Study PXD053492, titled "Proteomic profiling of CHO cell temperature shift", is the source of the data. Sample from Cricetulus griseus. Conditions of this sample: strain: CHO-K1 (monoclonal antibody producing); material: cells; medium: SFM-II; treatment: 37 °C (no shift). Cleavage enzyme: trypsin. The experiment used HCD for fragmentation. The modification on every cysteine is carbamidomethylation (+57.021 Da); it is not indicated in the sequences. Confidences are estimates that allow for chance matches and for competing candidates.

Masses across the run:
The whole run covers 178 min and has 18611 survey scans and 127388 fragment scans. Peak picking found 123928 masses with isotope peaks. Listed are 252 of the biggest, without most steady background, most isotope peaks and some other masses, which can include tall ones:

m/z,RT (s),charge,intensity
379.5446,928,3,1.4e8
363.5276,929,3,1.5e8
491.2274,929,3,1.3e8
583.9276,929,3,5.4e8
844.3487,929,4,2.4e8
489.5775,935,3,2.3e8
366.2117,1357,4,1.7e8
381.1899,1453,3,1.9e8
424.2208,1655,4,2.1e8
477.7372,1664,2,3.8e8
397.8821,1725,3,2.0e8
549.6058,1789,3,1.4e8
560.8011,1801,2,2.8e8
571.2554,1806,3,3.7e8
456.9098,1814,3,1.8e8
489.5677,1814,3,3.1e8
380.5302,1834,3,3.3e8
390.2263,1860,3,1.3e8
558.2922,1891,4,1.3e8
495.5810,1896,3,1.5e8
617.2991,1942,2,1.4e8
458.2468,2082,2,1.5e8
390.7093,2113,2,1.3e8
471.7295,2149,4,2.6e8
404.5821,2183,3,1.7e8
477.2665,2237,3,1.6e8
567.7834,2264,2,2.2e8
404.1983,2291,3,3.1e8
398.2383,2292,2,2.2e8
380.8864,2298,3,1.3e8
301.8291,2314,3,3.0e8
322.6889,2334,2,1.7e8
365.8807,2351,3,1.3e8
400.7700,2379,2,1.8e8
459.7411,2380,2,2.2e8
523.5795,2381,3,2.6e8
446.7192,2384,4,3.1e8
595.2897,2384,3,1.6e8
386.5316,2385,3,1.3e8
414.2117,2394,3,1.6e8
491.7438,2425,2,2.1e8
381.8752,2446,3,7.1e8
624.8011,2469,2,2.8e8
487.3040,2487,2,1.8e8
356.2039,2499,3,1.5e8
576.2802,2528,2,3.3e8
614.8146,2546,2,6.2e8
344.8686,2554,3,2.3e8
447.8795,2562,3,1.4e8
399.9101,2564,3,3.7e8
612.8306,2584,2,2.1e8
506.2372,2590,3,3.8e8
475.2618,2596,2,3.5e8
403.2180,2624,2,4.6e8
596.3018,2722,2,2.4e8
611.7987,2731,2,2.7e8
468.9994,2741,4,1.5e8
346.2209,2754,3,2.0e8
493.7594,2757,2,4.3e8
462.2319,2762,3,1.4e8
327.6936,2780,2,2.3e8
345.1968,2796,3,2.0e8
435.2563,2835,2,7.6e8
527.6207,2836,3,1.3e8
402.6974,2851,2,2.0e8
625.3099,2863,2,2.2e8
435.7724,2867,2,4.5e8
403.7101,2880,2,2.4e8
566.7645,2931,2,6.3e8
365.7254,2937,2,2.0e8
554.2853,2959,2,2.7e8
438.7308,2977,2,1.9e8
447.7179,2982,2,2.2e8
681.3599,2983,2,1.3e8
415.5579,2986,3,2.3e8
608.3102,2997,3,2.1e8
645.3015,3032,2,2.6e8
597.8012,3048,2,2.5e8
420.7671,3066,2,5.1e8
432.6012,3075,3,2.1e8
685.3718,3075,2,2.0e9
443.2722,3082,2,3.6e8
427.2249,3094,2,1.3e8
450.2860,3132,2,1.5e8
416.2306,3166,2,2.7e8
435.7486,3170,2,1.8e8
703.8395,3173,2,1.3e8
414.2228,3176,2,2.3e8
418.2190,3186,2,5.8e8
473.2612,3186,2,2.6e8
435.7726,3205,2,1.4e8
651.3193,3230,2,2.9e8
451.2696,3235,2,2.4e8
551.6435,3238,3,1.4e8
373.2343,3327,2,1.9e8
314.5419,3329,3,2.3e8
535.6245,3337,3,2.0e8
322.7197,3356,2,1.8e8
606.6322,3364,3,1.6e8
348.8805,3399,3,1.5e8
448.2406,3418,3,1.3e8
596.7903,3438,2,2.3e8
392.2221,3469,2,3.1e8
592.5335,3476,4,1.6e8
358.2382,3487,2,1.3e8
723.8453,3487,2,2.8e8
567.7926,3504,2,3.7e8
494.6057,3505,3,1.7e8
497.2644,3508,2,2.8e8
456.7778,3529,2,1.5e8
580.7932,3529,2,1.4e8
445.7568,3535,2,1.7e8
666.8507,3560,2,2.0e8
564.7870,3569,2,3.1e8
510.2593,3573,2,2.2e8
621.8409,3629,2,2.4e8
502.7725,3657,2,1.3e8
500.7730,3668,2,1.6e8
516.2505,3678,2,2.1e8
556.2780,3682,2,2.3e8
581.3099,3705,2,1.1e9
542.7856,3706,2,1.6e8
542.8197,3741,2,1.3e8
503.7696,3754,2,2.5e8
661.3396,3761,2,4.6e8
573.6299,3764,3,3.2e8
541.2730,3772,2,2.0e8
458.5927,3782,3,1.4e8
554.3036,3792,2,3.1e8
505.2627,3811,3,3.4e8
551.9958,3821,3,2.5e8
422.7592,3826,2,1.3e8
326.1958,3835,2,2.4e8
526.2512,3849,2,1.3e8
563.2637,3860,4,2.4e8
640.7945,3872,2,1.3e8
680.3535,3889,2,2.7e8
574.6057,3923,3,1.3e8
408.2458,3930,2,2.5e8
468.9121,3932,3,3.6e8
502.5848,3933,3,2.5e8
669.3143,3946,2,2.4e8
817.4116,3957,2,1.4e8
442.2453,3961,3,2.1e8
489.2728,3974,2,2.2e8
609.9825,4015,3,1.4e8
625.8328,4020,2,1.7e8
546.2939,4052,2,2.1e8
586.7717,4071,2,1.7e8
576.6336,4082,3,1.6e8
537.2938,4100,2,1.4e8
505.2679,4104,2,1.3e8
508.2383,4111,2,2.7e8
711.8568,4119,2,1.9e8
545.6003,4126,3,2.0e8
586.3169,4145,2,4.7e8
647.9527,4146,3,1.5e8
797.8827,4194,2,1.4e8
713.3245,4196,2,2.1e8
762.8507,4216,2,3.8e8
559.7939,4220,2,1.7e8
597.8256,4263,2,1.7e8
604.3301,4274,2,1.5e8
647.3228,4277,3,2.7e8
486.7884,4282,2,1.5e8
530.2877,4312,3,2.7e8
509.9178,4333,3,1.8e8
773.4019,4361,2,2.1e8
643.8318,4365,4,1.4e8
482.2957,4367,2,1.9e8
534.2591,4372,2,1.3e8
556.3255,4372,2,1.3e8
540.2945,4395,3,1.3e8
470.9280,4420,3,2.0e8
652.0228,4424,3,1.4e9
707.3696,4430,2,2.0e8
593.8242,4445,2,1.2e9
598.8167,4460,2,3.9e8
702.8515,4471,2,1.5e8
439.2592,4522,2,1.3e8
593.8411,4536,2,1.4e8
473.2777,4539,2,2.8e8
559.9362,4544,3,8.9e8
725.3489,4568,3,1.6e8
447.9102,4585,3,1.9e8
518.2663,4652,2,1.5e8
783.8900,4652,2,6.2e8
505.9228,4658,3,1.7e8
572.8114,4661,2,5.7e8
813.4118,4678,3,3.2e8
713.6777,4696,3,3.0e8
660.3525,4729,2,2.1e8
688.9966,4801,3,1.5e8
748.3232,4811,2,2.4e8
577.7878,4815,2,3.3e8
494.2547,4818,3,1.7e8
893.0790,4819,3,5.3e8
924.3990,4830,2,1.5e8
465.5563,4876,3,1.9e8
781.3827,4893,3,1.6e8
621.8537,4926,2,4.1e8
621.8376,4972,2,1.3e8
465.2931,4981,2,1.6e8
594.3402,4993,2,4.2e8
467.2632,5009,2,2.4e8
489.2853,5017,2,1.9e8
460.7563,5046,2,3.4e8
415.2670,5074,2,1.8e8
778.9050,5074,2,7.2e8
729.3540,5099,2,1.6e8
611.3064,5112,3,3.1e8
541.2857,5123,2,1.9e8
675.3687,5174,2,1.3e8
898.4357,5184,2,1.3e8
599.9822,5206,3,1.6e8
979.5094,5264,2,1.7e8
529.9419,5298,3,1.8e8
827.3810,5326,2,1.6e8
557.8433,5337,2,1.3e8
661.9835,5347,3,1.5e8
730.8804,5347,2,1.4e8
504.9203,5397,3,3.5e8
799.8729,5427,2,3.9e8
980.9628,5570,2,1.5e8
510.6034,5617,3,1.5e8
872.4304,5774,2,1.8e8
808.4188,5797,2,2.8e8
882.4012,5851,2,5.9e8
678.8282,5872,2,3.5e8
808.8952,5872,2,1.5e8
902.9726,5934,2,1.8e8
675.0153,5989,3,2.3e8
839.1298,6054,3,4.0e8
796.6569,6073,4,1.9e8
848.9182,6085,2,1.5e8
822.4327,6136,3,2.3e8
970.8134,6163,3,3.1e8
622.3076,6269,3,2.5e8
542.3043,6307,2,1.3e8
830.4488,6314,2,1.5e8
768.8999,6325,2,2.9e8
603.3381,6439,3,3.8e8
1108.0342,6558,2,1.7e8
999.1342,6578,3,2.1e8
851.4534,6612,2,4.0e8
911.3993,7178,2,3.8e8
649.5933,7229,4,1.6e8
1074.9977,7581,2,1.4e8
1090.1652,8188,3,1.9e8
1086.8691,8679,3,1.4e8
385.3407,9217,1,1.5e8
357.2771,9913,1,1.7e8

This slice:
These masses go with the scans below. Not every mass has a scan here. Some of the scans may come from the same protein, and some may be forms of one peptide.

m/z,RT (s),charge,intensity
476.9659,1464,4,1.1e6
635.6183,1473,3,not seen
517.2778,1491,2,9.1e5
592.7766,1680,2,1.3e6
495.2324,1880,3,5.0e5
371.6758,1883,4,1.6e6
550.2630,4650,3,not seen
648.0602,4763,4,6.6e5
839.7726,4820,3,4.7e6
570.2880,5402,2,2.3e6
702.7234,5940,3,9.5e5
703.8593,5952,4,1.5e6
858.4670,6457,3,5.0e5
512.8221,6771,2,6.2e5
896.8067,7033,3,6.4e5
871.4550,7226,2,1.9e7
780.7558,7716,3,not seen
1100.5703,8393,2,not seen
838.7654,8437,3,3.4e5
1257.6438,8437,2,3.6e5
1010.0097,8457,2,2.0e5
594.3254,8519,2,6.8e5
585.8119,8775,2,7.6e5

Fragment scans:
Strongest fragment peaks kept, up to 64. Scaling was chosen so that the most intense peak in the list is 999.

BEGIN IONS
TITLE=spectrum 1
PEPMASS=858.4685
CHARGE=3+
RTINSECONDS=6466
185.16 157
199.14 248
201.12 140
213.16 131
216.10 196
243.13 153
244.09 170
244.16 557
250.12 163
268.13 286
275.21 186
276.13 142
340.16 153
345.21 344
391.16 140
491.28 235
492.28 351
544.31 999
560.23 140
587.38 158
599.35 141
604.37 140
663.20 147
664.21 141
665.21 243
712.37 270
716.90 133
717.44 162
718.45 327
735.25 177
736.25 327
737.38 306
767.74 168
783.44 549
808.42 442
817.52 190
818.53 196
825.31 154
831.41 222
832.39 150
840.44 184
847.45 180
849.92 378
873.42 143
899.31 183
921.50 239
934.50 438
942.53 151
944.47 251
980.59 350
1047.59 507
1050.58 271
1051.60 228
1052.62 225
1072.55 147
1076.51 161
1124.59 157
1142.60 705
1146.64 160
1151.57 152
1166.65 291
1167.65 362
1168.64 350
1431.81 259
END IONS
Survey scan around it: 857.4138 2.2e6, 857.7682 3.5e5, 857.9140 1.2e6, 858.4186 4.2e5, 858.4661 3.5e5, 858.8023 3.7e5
Assignment: VVIKFPEEEAPSTVLSQNLFTPK
Posterior probability: 99%
Marked peaks:
199.14,b2
244.16,y2
345.21,y3
492.28,y4
587.38,b5
847.45,y7
934.50,y8
942.53,b8
1047.59,y9
1124.59,b10-H2O
1142.60,b10
1146.64,y10
1431.81,y13

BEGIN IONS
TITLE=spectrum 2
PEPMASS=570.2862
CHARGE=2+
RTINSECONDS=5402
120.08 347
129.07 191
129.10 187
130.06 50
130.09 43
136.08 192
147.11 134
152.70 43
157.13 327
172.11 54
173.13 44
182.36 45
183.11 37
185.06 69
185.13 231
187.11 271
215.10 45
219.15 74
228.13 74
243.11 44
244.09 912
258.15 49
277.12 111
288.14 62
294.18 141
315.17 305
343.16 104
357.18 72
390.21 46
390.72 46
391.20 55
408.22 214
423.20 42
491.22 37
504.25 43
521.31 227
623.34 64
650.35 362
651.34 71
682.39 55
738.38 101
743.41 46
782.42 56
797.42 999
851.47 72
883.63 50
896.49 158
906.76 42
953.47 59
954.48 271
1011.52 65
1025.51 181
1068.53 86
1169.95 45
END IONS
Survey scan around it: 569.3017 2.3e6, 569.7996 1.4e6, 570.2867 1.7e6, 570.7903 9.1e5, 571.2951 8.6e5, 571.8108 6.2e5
Assignment: AGDVFELNFK
Posterior probability: 99%
Marked peaks:
120.08,F immonium
129.07,b2
129.10,y1-H2O
130.09,y1-NH3
147.11,y1
228.13,int(LN)
244.09,b3
277.12,int(FE)
294.18,y2
315.17,a4
343.16,b4
357.18,int(ELN)
390.21,y6-H2O 2+
391.20,y3-NH3
408.22,y3
521.31,y4
650.35,y5
797.42,y6
896.49,y7
1011.52,y8
1068.53,y9

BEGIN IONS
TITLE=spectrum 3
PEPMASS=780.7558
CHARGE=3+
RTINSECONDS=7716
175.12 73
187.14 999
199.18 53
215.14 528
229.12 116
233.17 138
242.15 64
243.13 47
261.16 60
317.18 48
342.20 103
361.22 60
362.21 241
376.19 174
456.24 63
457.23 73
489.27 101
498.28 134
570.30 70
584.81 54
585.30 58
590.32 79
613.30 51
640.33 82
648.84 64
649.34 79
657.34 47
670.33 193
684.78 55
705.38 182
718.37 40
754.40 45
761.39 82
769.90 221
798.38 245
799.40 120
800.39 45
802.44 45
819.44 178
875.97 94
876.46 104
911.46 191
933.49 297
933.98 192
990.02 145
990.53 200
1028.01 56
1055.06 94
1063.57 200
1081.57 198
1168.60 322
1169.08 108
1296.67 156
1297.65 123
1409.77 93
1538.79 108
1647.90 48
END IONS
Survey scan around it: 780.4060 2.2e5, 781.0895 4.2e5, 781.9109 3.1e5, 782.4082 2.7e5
Assignment: TLFLDLVELQSGLIQGDHSVR
Posterior probability: 99%
Marked peaks:
175.12,y1
187.14,a2
215.14,b2
229.12,int(LD)
233.17,int(LF-CO)
242.15,int(LQ)
243.13,int(EL)
261.16,int(LF)
342.20,int(LDL)
361.22,y3
362.21,b3
376.19,int(FLD)
456.24,y8 2+
457.23,int(DLVE)
489.27,int(LFLD)
498.28,y4
584.81,y11 2+
590.32,b5
613.30,y5
640.33,y12-NH3 2+
648.84,y12 2+
670.33,y6
705.38,y13 2+
761.39,y14-NH3 2+
769.90,y14 2+
798.38,y7
819.44,y15 2+
875.97,y16 2+
911.46,y8
933.49,y17 2+
990.02,y18 2+
990.53,b18 2+
1055.06,y19-NH3 2+
1063.57,y19 2+
1081.57,y10
1168.60,y11
1296.67,y12
1409.77,y13
1538.79,y14

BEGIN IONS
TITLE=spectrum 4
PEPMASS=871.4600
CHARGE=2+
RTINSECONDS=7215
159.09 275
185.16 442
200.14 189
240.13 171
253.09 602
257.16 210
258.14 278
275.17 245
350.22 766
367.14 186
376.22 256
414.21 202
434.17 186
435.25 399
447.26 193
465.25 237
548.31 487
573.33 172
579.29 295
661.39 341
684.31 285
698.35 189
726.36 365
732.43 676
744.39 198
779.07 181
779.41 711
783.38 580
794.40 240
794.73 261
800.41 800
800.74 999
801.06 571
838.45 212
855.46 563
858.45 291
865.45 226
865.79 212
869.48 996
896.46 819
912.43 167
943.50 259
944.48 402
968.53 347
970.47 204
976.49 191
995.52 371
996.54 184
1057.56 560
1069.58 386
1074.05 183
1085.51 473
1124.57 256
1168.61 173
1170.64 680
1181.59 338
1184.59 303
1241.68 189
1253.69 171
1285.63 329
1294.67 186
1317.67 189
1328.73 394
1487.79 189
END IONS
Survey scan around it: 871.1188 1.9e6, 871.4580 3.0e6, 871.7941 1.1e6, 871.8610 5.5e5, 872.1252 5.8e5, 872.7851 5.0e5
Assignment: NLWSAILQQDGVLER
Posterior probability: 90%
Marked peaks:
159.09,W immonium
200.14,a2
414.21,b3
573.33,y5
944.48,y8
1057.56,y9
1170.64,y10
1241.68,y11
1328.73,y12
Probably mixed in: VIHDNFGIVEGLM[Oxidation]TTVHAITATQK (3+, m/z 871.12): y2 275.17, b3 350.22, y3 376.22, y4 447.26, b4 465.25, y5 548.31, b5 579.29, y6 661.39, b6 726.36, y7 732.43, b7 783.38, y8 869.48, b8 896.46, b9 995.52, b10 1124.57, b11 1181.59, b12 1294.67, y14 1487.79

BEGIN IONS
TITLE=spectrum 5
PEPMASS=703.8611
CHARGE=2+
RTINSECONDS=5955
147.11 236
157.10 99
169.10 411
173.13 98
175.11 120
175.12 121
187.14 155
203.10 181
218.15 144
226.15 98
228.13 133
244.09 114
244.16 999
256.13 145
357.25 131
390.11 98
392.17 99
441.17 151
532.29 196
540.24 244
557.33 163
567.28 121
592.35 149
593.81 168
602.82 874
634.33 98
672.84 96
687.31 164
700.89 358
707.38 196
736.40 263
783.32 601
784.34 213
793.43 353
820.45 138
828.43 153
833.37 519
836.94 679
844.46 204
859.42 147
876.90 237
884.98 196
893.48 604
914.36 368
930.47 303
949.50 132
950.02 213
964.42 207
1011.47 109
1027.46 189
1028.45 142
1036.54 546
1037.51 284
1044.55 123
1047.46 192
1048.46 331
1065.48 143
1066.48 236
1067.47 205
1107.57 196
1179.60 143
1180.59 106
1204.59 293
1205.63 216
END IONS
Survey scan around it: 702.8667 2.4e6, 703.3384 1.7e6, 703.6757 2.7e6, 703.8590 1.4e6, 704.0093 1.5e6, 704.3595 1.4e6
Assignment: TTPASELDAW[Trp->Kynurenin]LAK
Posterior probability: 85%
Marked peaks:
147.11,y1
175.11,a2
203.10,b2
218.15,y2
256.13,int(PAS)
592.35,y5
593.81,y11-H2O 2+
602.82,y11 2+
707.38,y6
820.45,y7
949.50,y8
1036.54,y9
1107.57,y10

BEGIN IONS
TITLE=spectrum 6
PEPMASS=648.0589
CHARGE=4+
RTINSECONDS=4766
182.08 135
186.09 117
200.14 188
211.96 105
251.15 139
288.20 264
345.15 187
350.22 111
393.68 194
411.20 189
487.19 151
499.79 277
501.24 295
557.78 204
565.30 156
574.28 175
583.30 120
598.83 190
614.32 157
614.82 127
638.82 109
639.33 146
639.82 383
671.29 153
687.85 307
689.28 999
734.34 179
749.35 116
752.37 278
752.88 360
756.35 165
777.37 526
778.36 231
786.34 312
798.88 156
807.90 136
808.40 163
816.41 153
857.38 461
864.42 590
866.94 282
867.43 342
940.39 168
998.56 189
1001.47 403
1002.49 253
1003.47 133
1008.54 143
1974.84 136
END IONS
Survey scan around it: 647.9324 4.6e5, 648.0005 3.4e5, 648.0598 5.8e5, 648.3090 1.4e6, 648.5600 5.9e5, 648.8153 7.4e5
Assignment: TTAHYDPATQEFIIHSPDFEAAK
Posterior probability: 99%
Marked peaks:
200.14,y2-H2O
251.15,int(IH)
345.15,b6 2+
393.68,b7 2+
411.20,b4
487.19,int(AHYD)
501.24,y9 2+
557.78,y10 2+
565.30,y5
614.32,y11 2+
671.29,b6-H2O
687.85,y12 2+
689.28,b6
752.37,y13 2+
777.37,y7
786.34,b7
807.90,y14-NH3 2+
808.40,y14-NH3 2+ M+1
816.41,y14 2+
857.38,b8
864.42,y8
866.94,y15 2+
1001.47,y9

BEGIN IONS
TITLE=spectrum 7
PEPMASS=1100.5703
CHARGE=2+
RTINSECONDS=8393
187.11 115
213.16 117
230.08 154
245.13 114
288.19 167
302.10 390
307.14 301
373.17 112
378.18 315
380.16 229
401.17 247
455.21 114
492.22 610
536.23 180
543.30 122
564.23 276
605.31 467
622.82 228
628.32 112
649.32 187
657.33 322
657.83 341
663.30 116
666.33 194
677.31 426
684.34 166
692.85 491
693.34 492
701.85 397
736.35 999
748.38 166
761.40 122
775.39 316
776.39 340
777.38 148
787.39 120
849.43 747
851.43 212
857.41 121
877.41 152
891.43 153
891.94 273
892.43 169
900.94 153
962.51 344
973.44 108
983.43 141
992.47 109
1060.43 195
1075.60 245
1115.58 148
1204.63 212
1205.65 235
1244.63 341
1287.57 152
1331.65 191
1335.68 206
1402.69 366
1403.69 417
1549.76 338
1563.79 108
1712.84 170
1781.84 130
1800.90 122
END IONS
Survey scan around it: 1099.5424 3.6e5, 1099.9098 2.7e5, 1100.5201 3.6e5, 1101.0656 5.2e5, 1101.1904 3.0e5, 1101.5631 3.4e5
Assignment: ASLDRPFTNLESAFYSIVGL
Posterior probability: 90%
Marked peaks:
288.19,y3
543.30,b5
622.82,b11 2+
657.33,b12-H2O 2+
657.83,b12-NH3 2+
666.33,b12 2+
692.85,b13-H2O 2+
693.34,b13-NH3 2+
701.85,b13 2+
775.39,b14 2+
787.39,b7
891.43,b16-H2O 2+
891.94,b16-NH3 2+
1115.58,b10
1244.63,b11
1331.65,b12
1402.69,b13
1403.69,b13 M+1
1549.76,b14
1712.84,b15
1781.84,b16-H2O

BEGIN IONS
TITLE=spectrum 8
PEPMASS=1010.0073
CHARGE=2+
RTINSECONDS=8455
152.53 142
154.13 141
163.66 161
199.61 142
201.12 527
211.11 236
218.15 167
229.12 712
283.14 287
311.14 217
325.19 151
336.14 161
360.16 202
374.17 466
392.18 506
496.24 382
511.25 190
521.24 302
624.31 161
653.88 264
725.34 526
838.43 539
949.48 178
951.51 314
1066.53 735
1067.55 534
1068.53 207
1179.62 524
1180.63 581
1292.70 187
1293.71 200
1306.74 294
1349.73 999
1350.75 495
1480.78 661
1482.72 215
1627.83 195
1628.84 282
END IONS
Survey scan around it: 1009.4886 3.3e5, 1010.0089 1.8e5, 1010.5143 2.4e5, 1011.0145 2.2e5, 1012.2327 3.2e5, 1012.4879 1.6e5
Assignment: EVYFMGLIDILTQYDAK
Posterior probability: 99%
Marked peaks:
201.12,a2
211.11,b2-H2O
218.15,y2
229.12,b2
283.14,int(YF-CO)
311.14,int(YF)
336.14,int(FMG)
374.17,b3-H2O
392.18,b3
496.24,y4
521.24,b4-H2O
725.34,y6
838.43,y7
951.51,y8
1066.53,y9
1179.62,y10
1180.63,y10 M+1
1292.70,y11
1293.71,y11 M+1
1349.73,y12
1480.78,y13
1627.83,y14
1628.84,y14 M+1

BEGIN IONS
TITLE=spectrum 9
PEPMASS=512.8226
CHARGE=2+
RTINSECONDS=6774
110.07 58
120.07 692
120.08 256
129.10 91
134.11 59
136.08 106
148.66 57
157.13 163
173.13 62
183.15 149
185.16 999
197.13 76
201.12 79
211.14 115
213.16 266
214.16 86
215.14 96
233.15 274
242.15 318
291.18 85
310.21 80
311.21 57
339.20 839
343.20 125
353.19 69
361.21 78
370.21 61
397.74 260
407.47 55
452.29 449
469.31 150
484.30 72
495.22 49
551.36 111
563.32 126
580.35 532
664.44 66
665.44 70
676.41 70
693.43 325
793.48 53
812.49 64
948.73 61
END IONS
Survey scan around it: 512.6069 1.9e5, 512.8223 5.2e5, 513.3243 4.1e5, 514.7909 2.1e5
Assignment: LVPLQIQLT
Posterior probability: 99%
Marked peaks:
120.07,y1
185.16,a2
213.16,b2
215.14,y2-H2O
233.15,y2
310.21,b3
339.20,int(PLQ)
343.20,y3-H2O
361.21,y3
370.21,int(QIQ)
452.29,int(PLQI)
551.36,b5
580.35,int(PLQIQ)
664.44,b6
693.43,int(PLQIQL)
812.49,y7

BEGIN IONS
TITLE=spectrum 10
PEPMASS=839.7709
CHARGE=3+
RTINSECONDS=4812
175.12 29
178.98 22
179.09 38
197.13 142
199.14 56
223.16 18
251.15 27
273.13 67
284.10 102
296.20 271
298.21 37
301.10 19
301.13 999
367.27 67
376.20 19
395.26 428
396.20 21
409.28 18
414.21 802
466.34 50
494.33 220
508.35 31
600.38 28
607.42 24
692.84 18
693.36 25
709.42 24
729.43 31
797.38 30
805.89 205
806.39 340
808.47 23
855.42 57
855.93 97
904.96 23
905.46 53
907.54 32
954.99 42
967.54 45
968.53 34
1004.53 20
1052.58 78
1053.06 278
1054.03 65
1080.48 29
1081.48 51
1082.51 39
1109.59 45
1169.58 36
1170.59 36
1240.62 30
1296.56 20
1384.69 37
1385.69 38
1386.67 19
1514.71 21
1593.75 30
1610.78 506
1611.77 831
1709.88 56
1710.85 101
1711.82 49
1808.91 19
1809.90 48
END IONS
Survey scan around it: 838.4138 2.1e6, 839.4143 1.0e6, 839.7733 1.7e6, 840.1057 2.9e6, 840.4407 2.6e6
Assignment: YHIPVVVVPEGSASDTHEQAILR
Posterior probability: 99%
Marked peaks:
175.12,y1
197.13,int(PV)
199.14,int(VV)
223.16,int(HI-CO)
251.15,int(HI)
273.13,a2
296.20,int(PVV)
298.21,int(VVV)
301.13,b2
395.26,int(PVVV)
396.20,b3-H2O
409.28,int(IPVV)
414.21,b3
494.33,int(PVVVV)
600.38,y5
692.84,y13 2+
729.43,y6
797.38,y15-NH3 2+
805.89,y15 2+
806.39,y15 2+ M+1
808.47,b7
855.42,y16 2+
855.93,y16 2+ M+1
904.96,y17 2+
907.54,b8
967.54,y8
1169.58,y10
1170.59,y10 M+1
1240.62,y11
1384.69,y13
1385.69,y13 M+1
1593.75,y15-NH3
1610.78,y15
1611.77,y15 M+1
1808.91,y17

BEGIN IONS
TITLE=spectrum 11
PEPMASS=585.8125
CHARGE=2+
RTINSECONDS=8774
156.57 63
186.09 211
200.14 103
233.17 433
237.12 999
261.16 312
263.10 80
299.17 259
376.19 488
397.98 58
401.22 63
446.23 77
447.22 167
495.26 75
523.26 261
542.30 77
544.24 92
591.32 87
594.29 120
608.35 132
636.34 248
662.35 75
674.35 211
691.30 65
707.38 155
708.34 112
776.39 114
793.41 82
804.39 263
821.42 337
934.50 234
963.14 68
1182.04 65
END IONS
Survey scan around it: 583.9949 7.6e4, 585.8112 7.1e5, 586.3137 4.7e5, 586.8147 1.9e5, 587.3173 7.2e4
Assignment: FLDFIANIFA
Posterior probability: 99%
Marked peaks:
186.09,int(AN)
233.17,a2
237.12,y2
261.16,b2
263.10,int(DF)
299.17,int(IAN)
376.19,b3
447.22,y4-NH3
495.26,a4
523.26,b4
608.35,a5
636.34,b5
707.38,b6
804.39,b7-NH3
821.42,b7
934.50,b8

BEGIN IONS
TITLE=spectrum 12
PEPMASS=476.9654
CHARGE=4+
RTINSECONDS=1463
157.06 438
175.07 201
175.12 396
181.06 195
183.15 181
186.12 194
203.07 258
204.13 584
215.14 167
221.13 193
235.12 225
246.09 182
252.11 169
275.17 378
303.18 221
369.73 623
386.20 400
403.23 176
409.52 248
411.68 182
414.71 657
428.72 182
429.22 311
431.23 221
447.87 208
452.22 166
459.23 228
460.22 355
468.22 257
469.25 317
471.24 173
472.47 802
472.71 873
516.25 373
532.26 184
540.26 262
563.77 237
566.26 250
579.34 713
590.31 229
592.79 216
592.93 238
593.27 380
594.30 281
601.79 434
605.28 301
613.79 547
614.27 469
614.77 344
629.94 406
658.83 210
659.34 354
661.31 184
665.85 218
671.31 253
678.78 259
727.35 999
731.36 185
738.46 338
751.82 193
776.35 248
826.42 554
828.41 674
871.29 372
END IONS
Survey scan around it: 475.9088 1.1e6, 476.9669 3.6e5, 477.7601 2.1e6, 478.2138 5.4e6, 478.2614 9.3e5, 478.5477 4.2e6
Assignment: QDDDREEKLDEEQAGK
Posterior probability: 90%
Marked peaks:
186.12,y2-H2O
204.13,y2
275.17,y3
386.20,y4-NH3
403.23,y4
472.47,p-H2O 4+
472.71,p-NH3 4+
516.25,y13 3+
592.93,y15 3+
593.27,y15 3+ M+1
661.31,y6
678.78,b11-NH3 2+
751.82,b12 2+
776.35,y7
871.29,b7-NH3

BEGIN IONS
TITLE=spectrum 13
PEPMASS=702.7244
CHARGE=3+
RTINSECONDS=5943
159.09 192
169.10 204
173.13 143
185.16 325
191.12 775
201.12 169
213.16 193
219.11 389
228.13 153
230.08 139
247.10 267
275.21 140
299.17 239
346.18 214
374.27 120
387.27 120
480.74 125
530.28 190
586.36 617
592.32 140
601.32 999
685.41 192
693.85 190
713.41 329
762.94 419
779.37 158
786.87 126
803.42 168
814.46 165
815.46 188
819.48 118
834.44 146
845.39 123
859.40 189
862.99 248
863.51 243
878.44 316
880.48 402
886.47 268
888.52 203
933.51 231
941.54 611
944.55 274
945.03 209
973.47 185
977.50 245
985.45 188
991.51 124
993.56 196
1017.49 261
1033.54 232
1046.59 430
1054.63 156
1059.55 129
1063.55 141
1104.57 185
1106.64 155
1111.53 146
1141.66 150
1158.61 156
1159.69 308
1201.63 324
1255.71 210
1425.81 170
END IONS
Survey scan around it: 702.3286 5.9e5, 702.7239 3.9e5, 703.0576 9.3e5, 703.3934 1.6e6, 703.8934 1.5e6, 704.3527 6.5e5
Assignment: AFYSIVGLNSLGAQVPDVKK
Posterior probability: 99%
Marked peaks:
191.12,a2
219.11,b2
275.21,y2
299.17,int(AQV)
374.27,y3
586.36,y5
685.41,y6
713.41,y14 2+
762.94,y15 2+
819.48,y16 2+
862.99,y17 2+
941.54,y9
944.55,y18 2+
1054.63,y10
1141.66,y11
1255.71,y12
1425.81,y14

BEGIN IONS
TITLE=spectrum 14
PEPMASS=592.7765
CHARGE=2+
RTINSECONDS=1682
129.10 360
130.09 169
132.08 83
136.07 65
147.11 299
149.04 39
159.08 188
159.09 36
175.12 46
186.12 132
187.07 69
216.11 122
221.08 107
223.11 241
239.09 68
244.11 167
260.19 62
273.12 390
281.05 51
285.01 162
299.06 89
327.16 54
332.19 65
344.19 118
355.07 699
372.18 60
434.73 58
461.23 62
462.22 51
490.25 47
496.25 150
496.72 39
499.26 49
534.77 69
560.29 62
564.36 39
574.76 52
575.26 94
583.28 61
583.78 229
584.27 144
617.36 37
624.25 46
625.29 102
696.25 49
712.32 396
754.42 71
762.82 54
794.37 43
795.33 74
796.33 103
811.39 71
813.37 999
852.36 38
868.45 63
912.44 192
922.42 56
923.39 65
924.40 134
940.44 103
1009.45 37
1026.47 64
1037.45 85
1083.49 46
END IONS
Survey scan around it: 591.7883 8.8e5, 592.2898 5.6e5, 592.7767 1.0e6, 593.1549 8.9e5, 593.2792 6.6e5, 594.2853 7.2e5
Assignment: TGNVTSEGTYR
Posterior probability: 99%
Marked peaks:
136.07,Y immonium
159.08,b2
175.12,y1
273.12,b3
344.19,a4
372.18,b4
496.25,y4
583.78,p-H2O 2+
584.27,p-NH3 2+
625.29,y5
712.32,y6
813.37,y7
912.44,y8
1009.45,y9-NH3
1026.47,y9
1083.49,y10

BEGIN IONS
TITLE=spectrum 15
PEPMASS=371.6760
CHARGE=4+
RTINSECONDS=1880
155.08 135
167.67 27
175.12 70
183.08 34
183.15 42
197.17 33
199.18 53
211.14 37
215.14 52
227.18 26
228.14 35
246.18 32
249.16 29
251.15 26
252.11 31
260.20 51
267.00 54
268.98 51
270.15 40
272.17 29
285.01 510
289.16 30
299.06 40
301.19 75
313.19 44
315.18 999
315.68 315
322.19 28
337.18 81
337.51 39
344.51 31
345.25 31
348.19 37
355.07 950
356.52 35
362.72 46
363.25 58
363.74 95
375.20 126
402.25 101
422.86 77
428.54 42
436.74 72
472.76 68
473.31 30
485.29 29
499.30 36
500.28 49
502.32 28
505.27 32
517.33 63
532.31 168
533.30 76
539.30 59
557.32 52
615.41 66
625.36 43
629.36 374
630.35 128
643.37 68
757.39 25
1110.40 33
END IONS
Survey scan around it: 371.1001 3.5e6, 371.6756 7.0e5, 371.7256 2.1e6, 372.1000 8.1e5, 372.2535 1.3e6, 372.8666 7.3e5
Assignment: EACGGHGYLHINR
Posterior probability: 90%
Marked peaks:
175.12,y1
183.08,b2-H2O
270.15,y4 2+
289.16,y2
337.18,y8 3+
375.20,y10 3+
402.25,y3
428.54,y11 3+
436.74,y7 2+
505.27,y8 2+
539.30,y4

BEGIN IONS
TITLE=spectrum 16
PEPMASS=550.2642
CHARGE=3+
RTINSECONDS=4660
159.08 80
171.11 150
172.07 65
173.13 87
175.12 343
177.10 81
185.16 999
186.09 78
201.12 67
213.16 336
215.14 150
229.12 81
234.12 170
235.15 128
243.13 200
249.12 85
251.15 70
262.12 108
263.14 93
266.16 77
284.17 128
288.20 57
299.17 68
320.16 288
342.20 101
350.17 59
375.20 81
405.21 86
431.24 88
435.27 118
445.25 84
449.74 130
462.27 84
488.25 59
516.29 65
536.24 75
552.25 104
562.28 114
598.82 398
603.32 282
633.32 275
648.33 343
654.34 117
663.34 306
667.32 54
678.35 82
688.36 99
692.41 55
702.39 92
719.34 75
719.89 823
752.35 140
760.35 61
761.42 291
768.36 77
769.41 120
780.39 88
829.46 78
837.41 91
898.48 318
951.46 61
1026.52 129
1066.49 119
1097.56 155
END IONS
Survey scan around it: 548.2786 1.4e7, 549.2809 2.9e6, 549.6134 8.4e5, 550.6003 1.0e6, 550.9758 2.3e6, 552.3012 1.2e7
Assignment: LGQNGLDNGFAMFHK
Posterior probability: 90%
Marked peaks:
171.11,b2
266.16,y2-H2O
284.17,y2
299.17,b3
431.24,y3
562.28,y4
633.32,y5
768.36,y14 2+
780.39,y6
837.41,y7
951.46,y8
1066.49,y9
Probably mixed in: LVLEVAQHLGESTVR (3+, m/z 550.98): y1 175.12, b2 213.16, y4 462.27, y6 648.33, y7 761.42, y8 898.48

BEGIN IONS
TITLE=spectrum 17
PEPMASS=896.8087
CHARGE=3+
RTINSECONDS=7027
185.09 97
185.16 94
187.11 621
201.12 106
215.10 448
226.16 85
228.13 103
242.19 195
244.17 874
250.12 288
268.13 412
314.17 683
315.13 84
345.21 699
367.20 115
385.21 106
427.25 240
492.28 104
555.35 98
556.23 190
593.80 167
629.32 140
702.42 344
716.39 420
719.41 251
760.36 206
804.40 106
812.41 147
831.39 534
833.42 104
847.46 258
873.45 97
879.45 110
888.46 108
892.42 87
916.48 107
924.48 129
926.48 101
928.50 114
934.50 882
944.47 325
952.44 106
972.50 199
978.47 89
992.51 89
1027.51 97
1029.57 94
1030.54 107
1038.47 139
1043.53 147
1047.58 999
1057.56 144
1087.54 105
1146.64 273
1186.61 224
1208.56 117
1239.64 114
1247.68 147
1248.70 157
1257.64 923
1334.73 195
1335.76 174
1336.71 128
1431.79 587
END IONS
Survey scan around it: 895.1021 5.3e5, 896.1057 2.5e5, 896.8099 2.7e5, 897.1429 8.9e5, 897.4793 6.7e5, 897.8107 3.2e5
Against scan 1, this peptide measures about 115.02 Da heavier. Shared peaks include scan 1's y2, y3, y4, y7, y8, y9, y10 and y13. Shifted by that mass: that scan's b2 to 314.17 (b3 here), b8 to 1057.56 (b9 here), b10 to 1257.64 (b11 here).
Assignment: DVVIKFPEEEAPSTVLSQNLFTPK
Posterior probability: 99%
Marked peaks:
185.09,int(PS)
187.11,a2
201.12,int(TV)
215.10,b2
226.16,y2-H2O
228.13,int(NL)
242.19,int(IK)
244.17,y2
314.17,b3
345.21,y3
427.25,b4
492.28,y4
555.35,b5
556.23,int(PEEEA)
593.80,b10 2+
629.32,b11 2+
702.42,b6
716.39,y13 2+
719.41,y6
812.41,b15-H2O 2+
847.46,y7
916.48,y8-H2O
928.50,b8
934.50,y8
1029.57,y9-H2O
1030.54,y9-NH3
1047.58,y9
1057.56,b9
1146.64,y10
1186.61,b10
1247.68,y11
1248.70,y11 M+1
1257.64,b11
1334.73,y12
1431.79,y13

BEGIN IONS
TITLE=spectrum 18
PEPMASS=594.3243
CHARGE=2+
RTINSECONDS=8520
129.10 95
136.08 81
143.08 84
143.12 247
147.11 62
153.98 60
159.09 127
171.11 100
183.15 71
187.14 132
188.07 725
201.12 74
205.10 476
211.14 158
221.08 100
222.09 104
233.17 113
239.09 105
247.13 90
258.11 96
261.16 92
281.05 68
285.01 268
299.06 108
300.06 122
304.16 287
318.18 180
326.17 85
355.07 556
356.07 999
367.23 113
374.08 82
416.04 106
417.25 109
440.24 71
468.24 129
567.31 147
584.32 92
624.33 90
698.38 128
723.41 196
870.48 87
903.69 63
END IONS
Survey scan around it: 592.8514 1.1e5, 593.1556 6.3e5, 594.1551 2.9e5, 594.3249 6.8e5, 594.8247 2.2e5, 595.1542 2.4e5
Assignment: AADPLVGVFLW
Posterior probability: 99%
Marked peaks:
143.08,b2
159.09,W immonium
205.10,y1
258.11,b3
304.16,int(GVF)
318.18,y2
326.17,int(DPL)
367.23,int(PLVG)
468.24,b5
567.31,b6
624.33,b7
723.41,b8
870.48,b9

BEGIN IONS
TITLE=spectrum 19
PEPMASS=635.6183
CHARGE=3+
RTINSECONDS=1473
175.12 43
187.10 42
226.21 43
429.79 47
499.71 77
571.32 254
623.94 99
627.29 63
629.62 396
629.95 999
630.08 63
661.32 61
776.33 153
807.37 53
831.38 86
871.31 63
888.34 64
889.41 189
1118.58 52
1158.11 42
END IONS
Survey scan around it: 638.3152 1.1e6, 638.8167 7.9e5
Assignment: QDDDREEKLDEEQAGK
Posterior probability: 90%
Marked peaks:
187.10,y2-NH3
499.71,b8-H2O 2+
629.62,p-H2O 3+
629.95,p-NH3 3+
661.32,y6
776.33,y7
831.38,y14 2+
871.31,b7-NH3
888.34,b7
889.41,y8

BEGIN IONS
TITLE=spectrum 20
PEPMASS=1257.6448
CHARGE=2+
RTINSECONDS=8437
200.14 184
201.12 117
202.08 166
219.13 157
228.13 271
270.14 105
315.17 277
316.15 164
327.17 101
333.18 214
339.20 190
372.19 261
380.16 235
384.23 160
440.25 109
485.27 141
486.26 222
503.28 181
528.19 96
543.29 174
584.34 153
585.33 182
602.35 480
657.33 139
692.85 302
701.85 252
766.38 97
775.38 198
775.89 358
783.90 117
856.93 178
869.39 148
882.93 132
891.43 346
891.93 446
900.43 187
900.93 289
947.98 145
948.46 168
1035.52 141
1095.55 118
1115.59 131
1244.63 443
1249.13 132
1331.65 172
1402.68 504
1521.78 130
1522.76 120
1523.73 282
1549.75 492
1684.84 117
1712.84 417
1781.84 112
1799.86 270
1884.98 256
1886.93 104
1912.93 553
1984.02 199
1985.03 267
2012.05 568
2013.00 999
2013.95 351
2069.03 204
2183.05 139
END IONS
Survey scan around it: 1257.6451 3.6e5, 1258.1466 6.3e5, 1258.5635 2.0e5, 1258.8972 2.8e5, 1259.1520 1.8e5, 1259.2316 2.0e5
Relative to scan 7, this peptide measures about 314.15 Da heavier. Shared peaks include scan 7's b10, b11, b12, b13, b13 2+, b14, b14 2+ and b15. Moved by the same mass: that scan's y3 to 602.35 (y6 here).
Assignment: ASLDRPFTNLESAFYSIVGLNSL
Posterior probability: 99%
Marked peaks:
200.14,int(NL-CO)
201.12,y2-H2O
202.08,int(NS)
219.13,y2
228.13,int(NL)
315.17,y3-H2O
316.15,y3-NH3
333.18,y3
372.19,int(GLNS)
384.23,int(VGLN)
485.27,y5-H2O
486.26,y5-NH3
503.28,y5
543.29,b5
584.34,y6-H2O
585.33,y6-NH3
602.35,y6
657.33,b12-H2O 2+
692.85,b13-H2O 2+
701.85,b13 2+
766.38,b14-H2O 2+
775.38,b14 2+
775.89,b14 2+ M+1
856.93,b15 2+
891.43,b16-H2O 2+
891.93,b16-NH3 2+
900.43,b16 2+
900.93,b16 2+ M+1
947.98,b17-H2O 2+
948.46,b17-NH3 2+
1095.55,y10-NH3
1115.59,b10
1244.63,b11
1249.13,p-NH3 2+
1331.65,b12
1402.68,b13
1549.75,b14
1684.84,a15
1712.84,b15
1781.84,b16-H2O
1799.86,b16
1912.93,b17
2069.03,b19

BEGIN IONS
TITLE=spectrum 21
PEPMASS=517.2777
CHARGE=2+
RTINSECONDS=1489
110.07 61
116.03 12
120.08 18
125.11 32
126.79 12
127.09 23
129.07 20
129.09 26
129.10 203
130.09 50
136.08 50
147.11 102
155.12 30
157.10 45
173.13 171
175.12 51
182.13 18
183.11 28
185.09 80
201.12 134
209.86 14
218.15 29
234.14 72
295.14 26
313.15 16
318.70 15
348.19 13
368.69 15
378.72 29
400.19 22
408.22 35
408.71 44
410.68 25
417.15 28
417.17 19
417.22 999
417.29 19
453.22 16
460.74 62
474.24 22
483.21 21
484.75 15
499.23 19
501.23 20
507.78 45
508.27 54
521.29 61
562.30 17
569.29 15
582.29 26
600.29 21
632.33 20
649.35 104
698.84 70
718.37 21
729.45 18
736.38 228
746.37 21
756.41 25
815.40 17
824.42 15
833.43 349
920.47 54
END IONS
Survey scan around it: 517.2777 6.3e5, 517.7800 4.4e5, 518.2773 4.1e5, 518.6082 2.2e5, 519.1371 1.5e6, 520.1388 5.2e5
Assignment: LSPSQSTVSK
Posterior probability: 99%
Marked peaks:
129.10,y1-H2O
130.09,y1-NH3
147.11,y1
157.10,int(SP-CO)
173.13,a2
183.11,b2-H2O
185.09,int(SP)
201.12,b2
234.14,y2
295.14,int(PSQ-H2O)
313.15,int(PSQ)
368.69,y7 2+
400.19,int(SPSQ)
408.22,y8-H2O 2+
408.71,y8-NH3 2+
417.22,y8 2+
460.74,y9 2+
508.27,p-H2O 2+
521.29,y5
582.29,b6-H2O
600.29,b6
632.33,y6-NH3
649.35,y6
718.37,y7-H2O
736.38,y7
833.43,y8
920.47,y9

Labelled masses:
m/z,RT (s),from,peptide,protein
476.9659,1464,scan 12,QDDDREEKLDEEQAGK,Ddx24
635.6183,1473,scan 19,QDDDREEKLDEEQAGK,Ddx24
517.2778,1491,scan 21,LSPSQSTVSK,Ddx24
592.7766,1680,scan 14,TGNVTSEGTYR,Acox3
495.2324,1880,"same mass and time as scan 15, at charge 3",EACGGHGYLHINR,Acox3
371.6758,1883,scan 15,EACGGHGYLHINR,Acox3
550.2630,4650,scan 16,LGQNGLDNGFAMFHK,Acox3
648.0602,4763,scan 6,TTAHYDPATQEFIIHSPDFEAAK,Acox3
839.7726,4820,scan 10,YHIPVVVVPEGSASDTHEQAILR,Rpn2
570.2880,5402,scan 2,AGDVFELNFK,Rpn2
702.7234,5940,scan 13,AFYSIVGLNSLGAQVPDVKK,Rpn2
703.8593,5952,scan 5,TTPASELDAW[Trp->Kynurenin]LAK,CUNH11orf68
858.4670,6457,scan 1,VVIKFPEEEAPSTVLSQNLFTPK,Rpn2
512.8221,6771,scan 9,LVPLQIQLT,Isoc1
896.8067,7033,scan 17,DVVIKFPEEEAPSTVLSQNLFTPK,Rpn2
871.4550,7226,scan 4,NLWSAILQQDGVLER,Acox3
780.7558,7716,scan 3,TLFLDLVELQSGLIQGDHSVR,Acox3
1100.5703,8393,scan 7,ASLDRPFTNLESAFYSIVGL,Rpn2
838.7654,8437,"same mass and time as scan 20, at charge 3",ASLDRPFTNLESAFYSIVGLNSL,Rpn2
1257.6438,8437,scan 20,ASLDRPFTNLESAFYSIVGLNSL,Rpn2
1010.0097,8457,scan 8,EVYFMGLIDILTQYDAK,Pip4k2c
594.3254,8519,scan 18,AADPLVGVFLW,Pip4k2c
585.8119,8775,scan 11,FLDFIANIFA,Pip4k2c

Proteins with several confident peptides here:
- Scans 1, 2, 7, 10, 13, 17 and 20: 7 peptides of Dolichyl-diphosphooligosaccharide--protein glycosyltransferase subunit 2 (Rpn2, A0A9J7G620). These scans cover residues 39-70, 267-289, 329-338 and 501-524 of its 660 residues.
- Scans 3, 4, 6, 14, 15 and 16: 6 peptides of Peroxisomal acyl-coenzyme A oxidase 3 (Acox3, A0A9J7EZI5). These scans cover residues 274-296, 353-367, 379-389, 474-494, 526-538 and 767-781 of its 802 residues.
- Scans 8, 11 and 18: 3 peptides of Phosphatidylinositol 5-phosphate 4-kinase type-2 gamma (Pip4k2c, A0A3L7IHK6). These scans cover residues 43-53, 366-382 and 412-421 of its 421 residues.
- Scans 12, 19 and 21: 2 peptides of ATP-dependent RNA helicase (Ddx24, A0A8C2LMX8). These scans cover residues 202-211 and 384-399 of its 889 residues.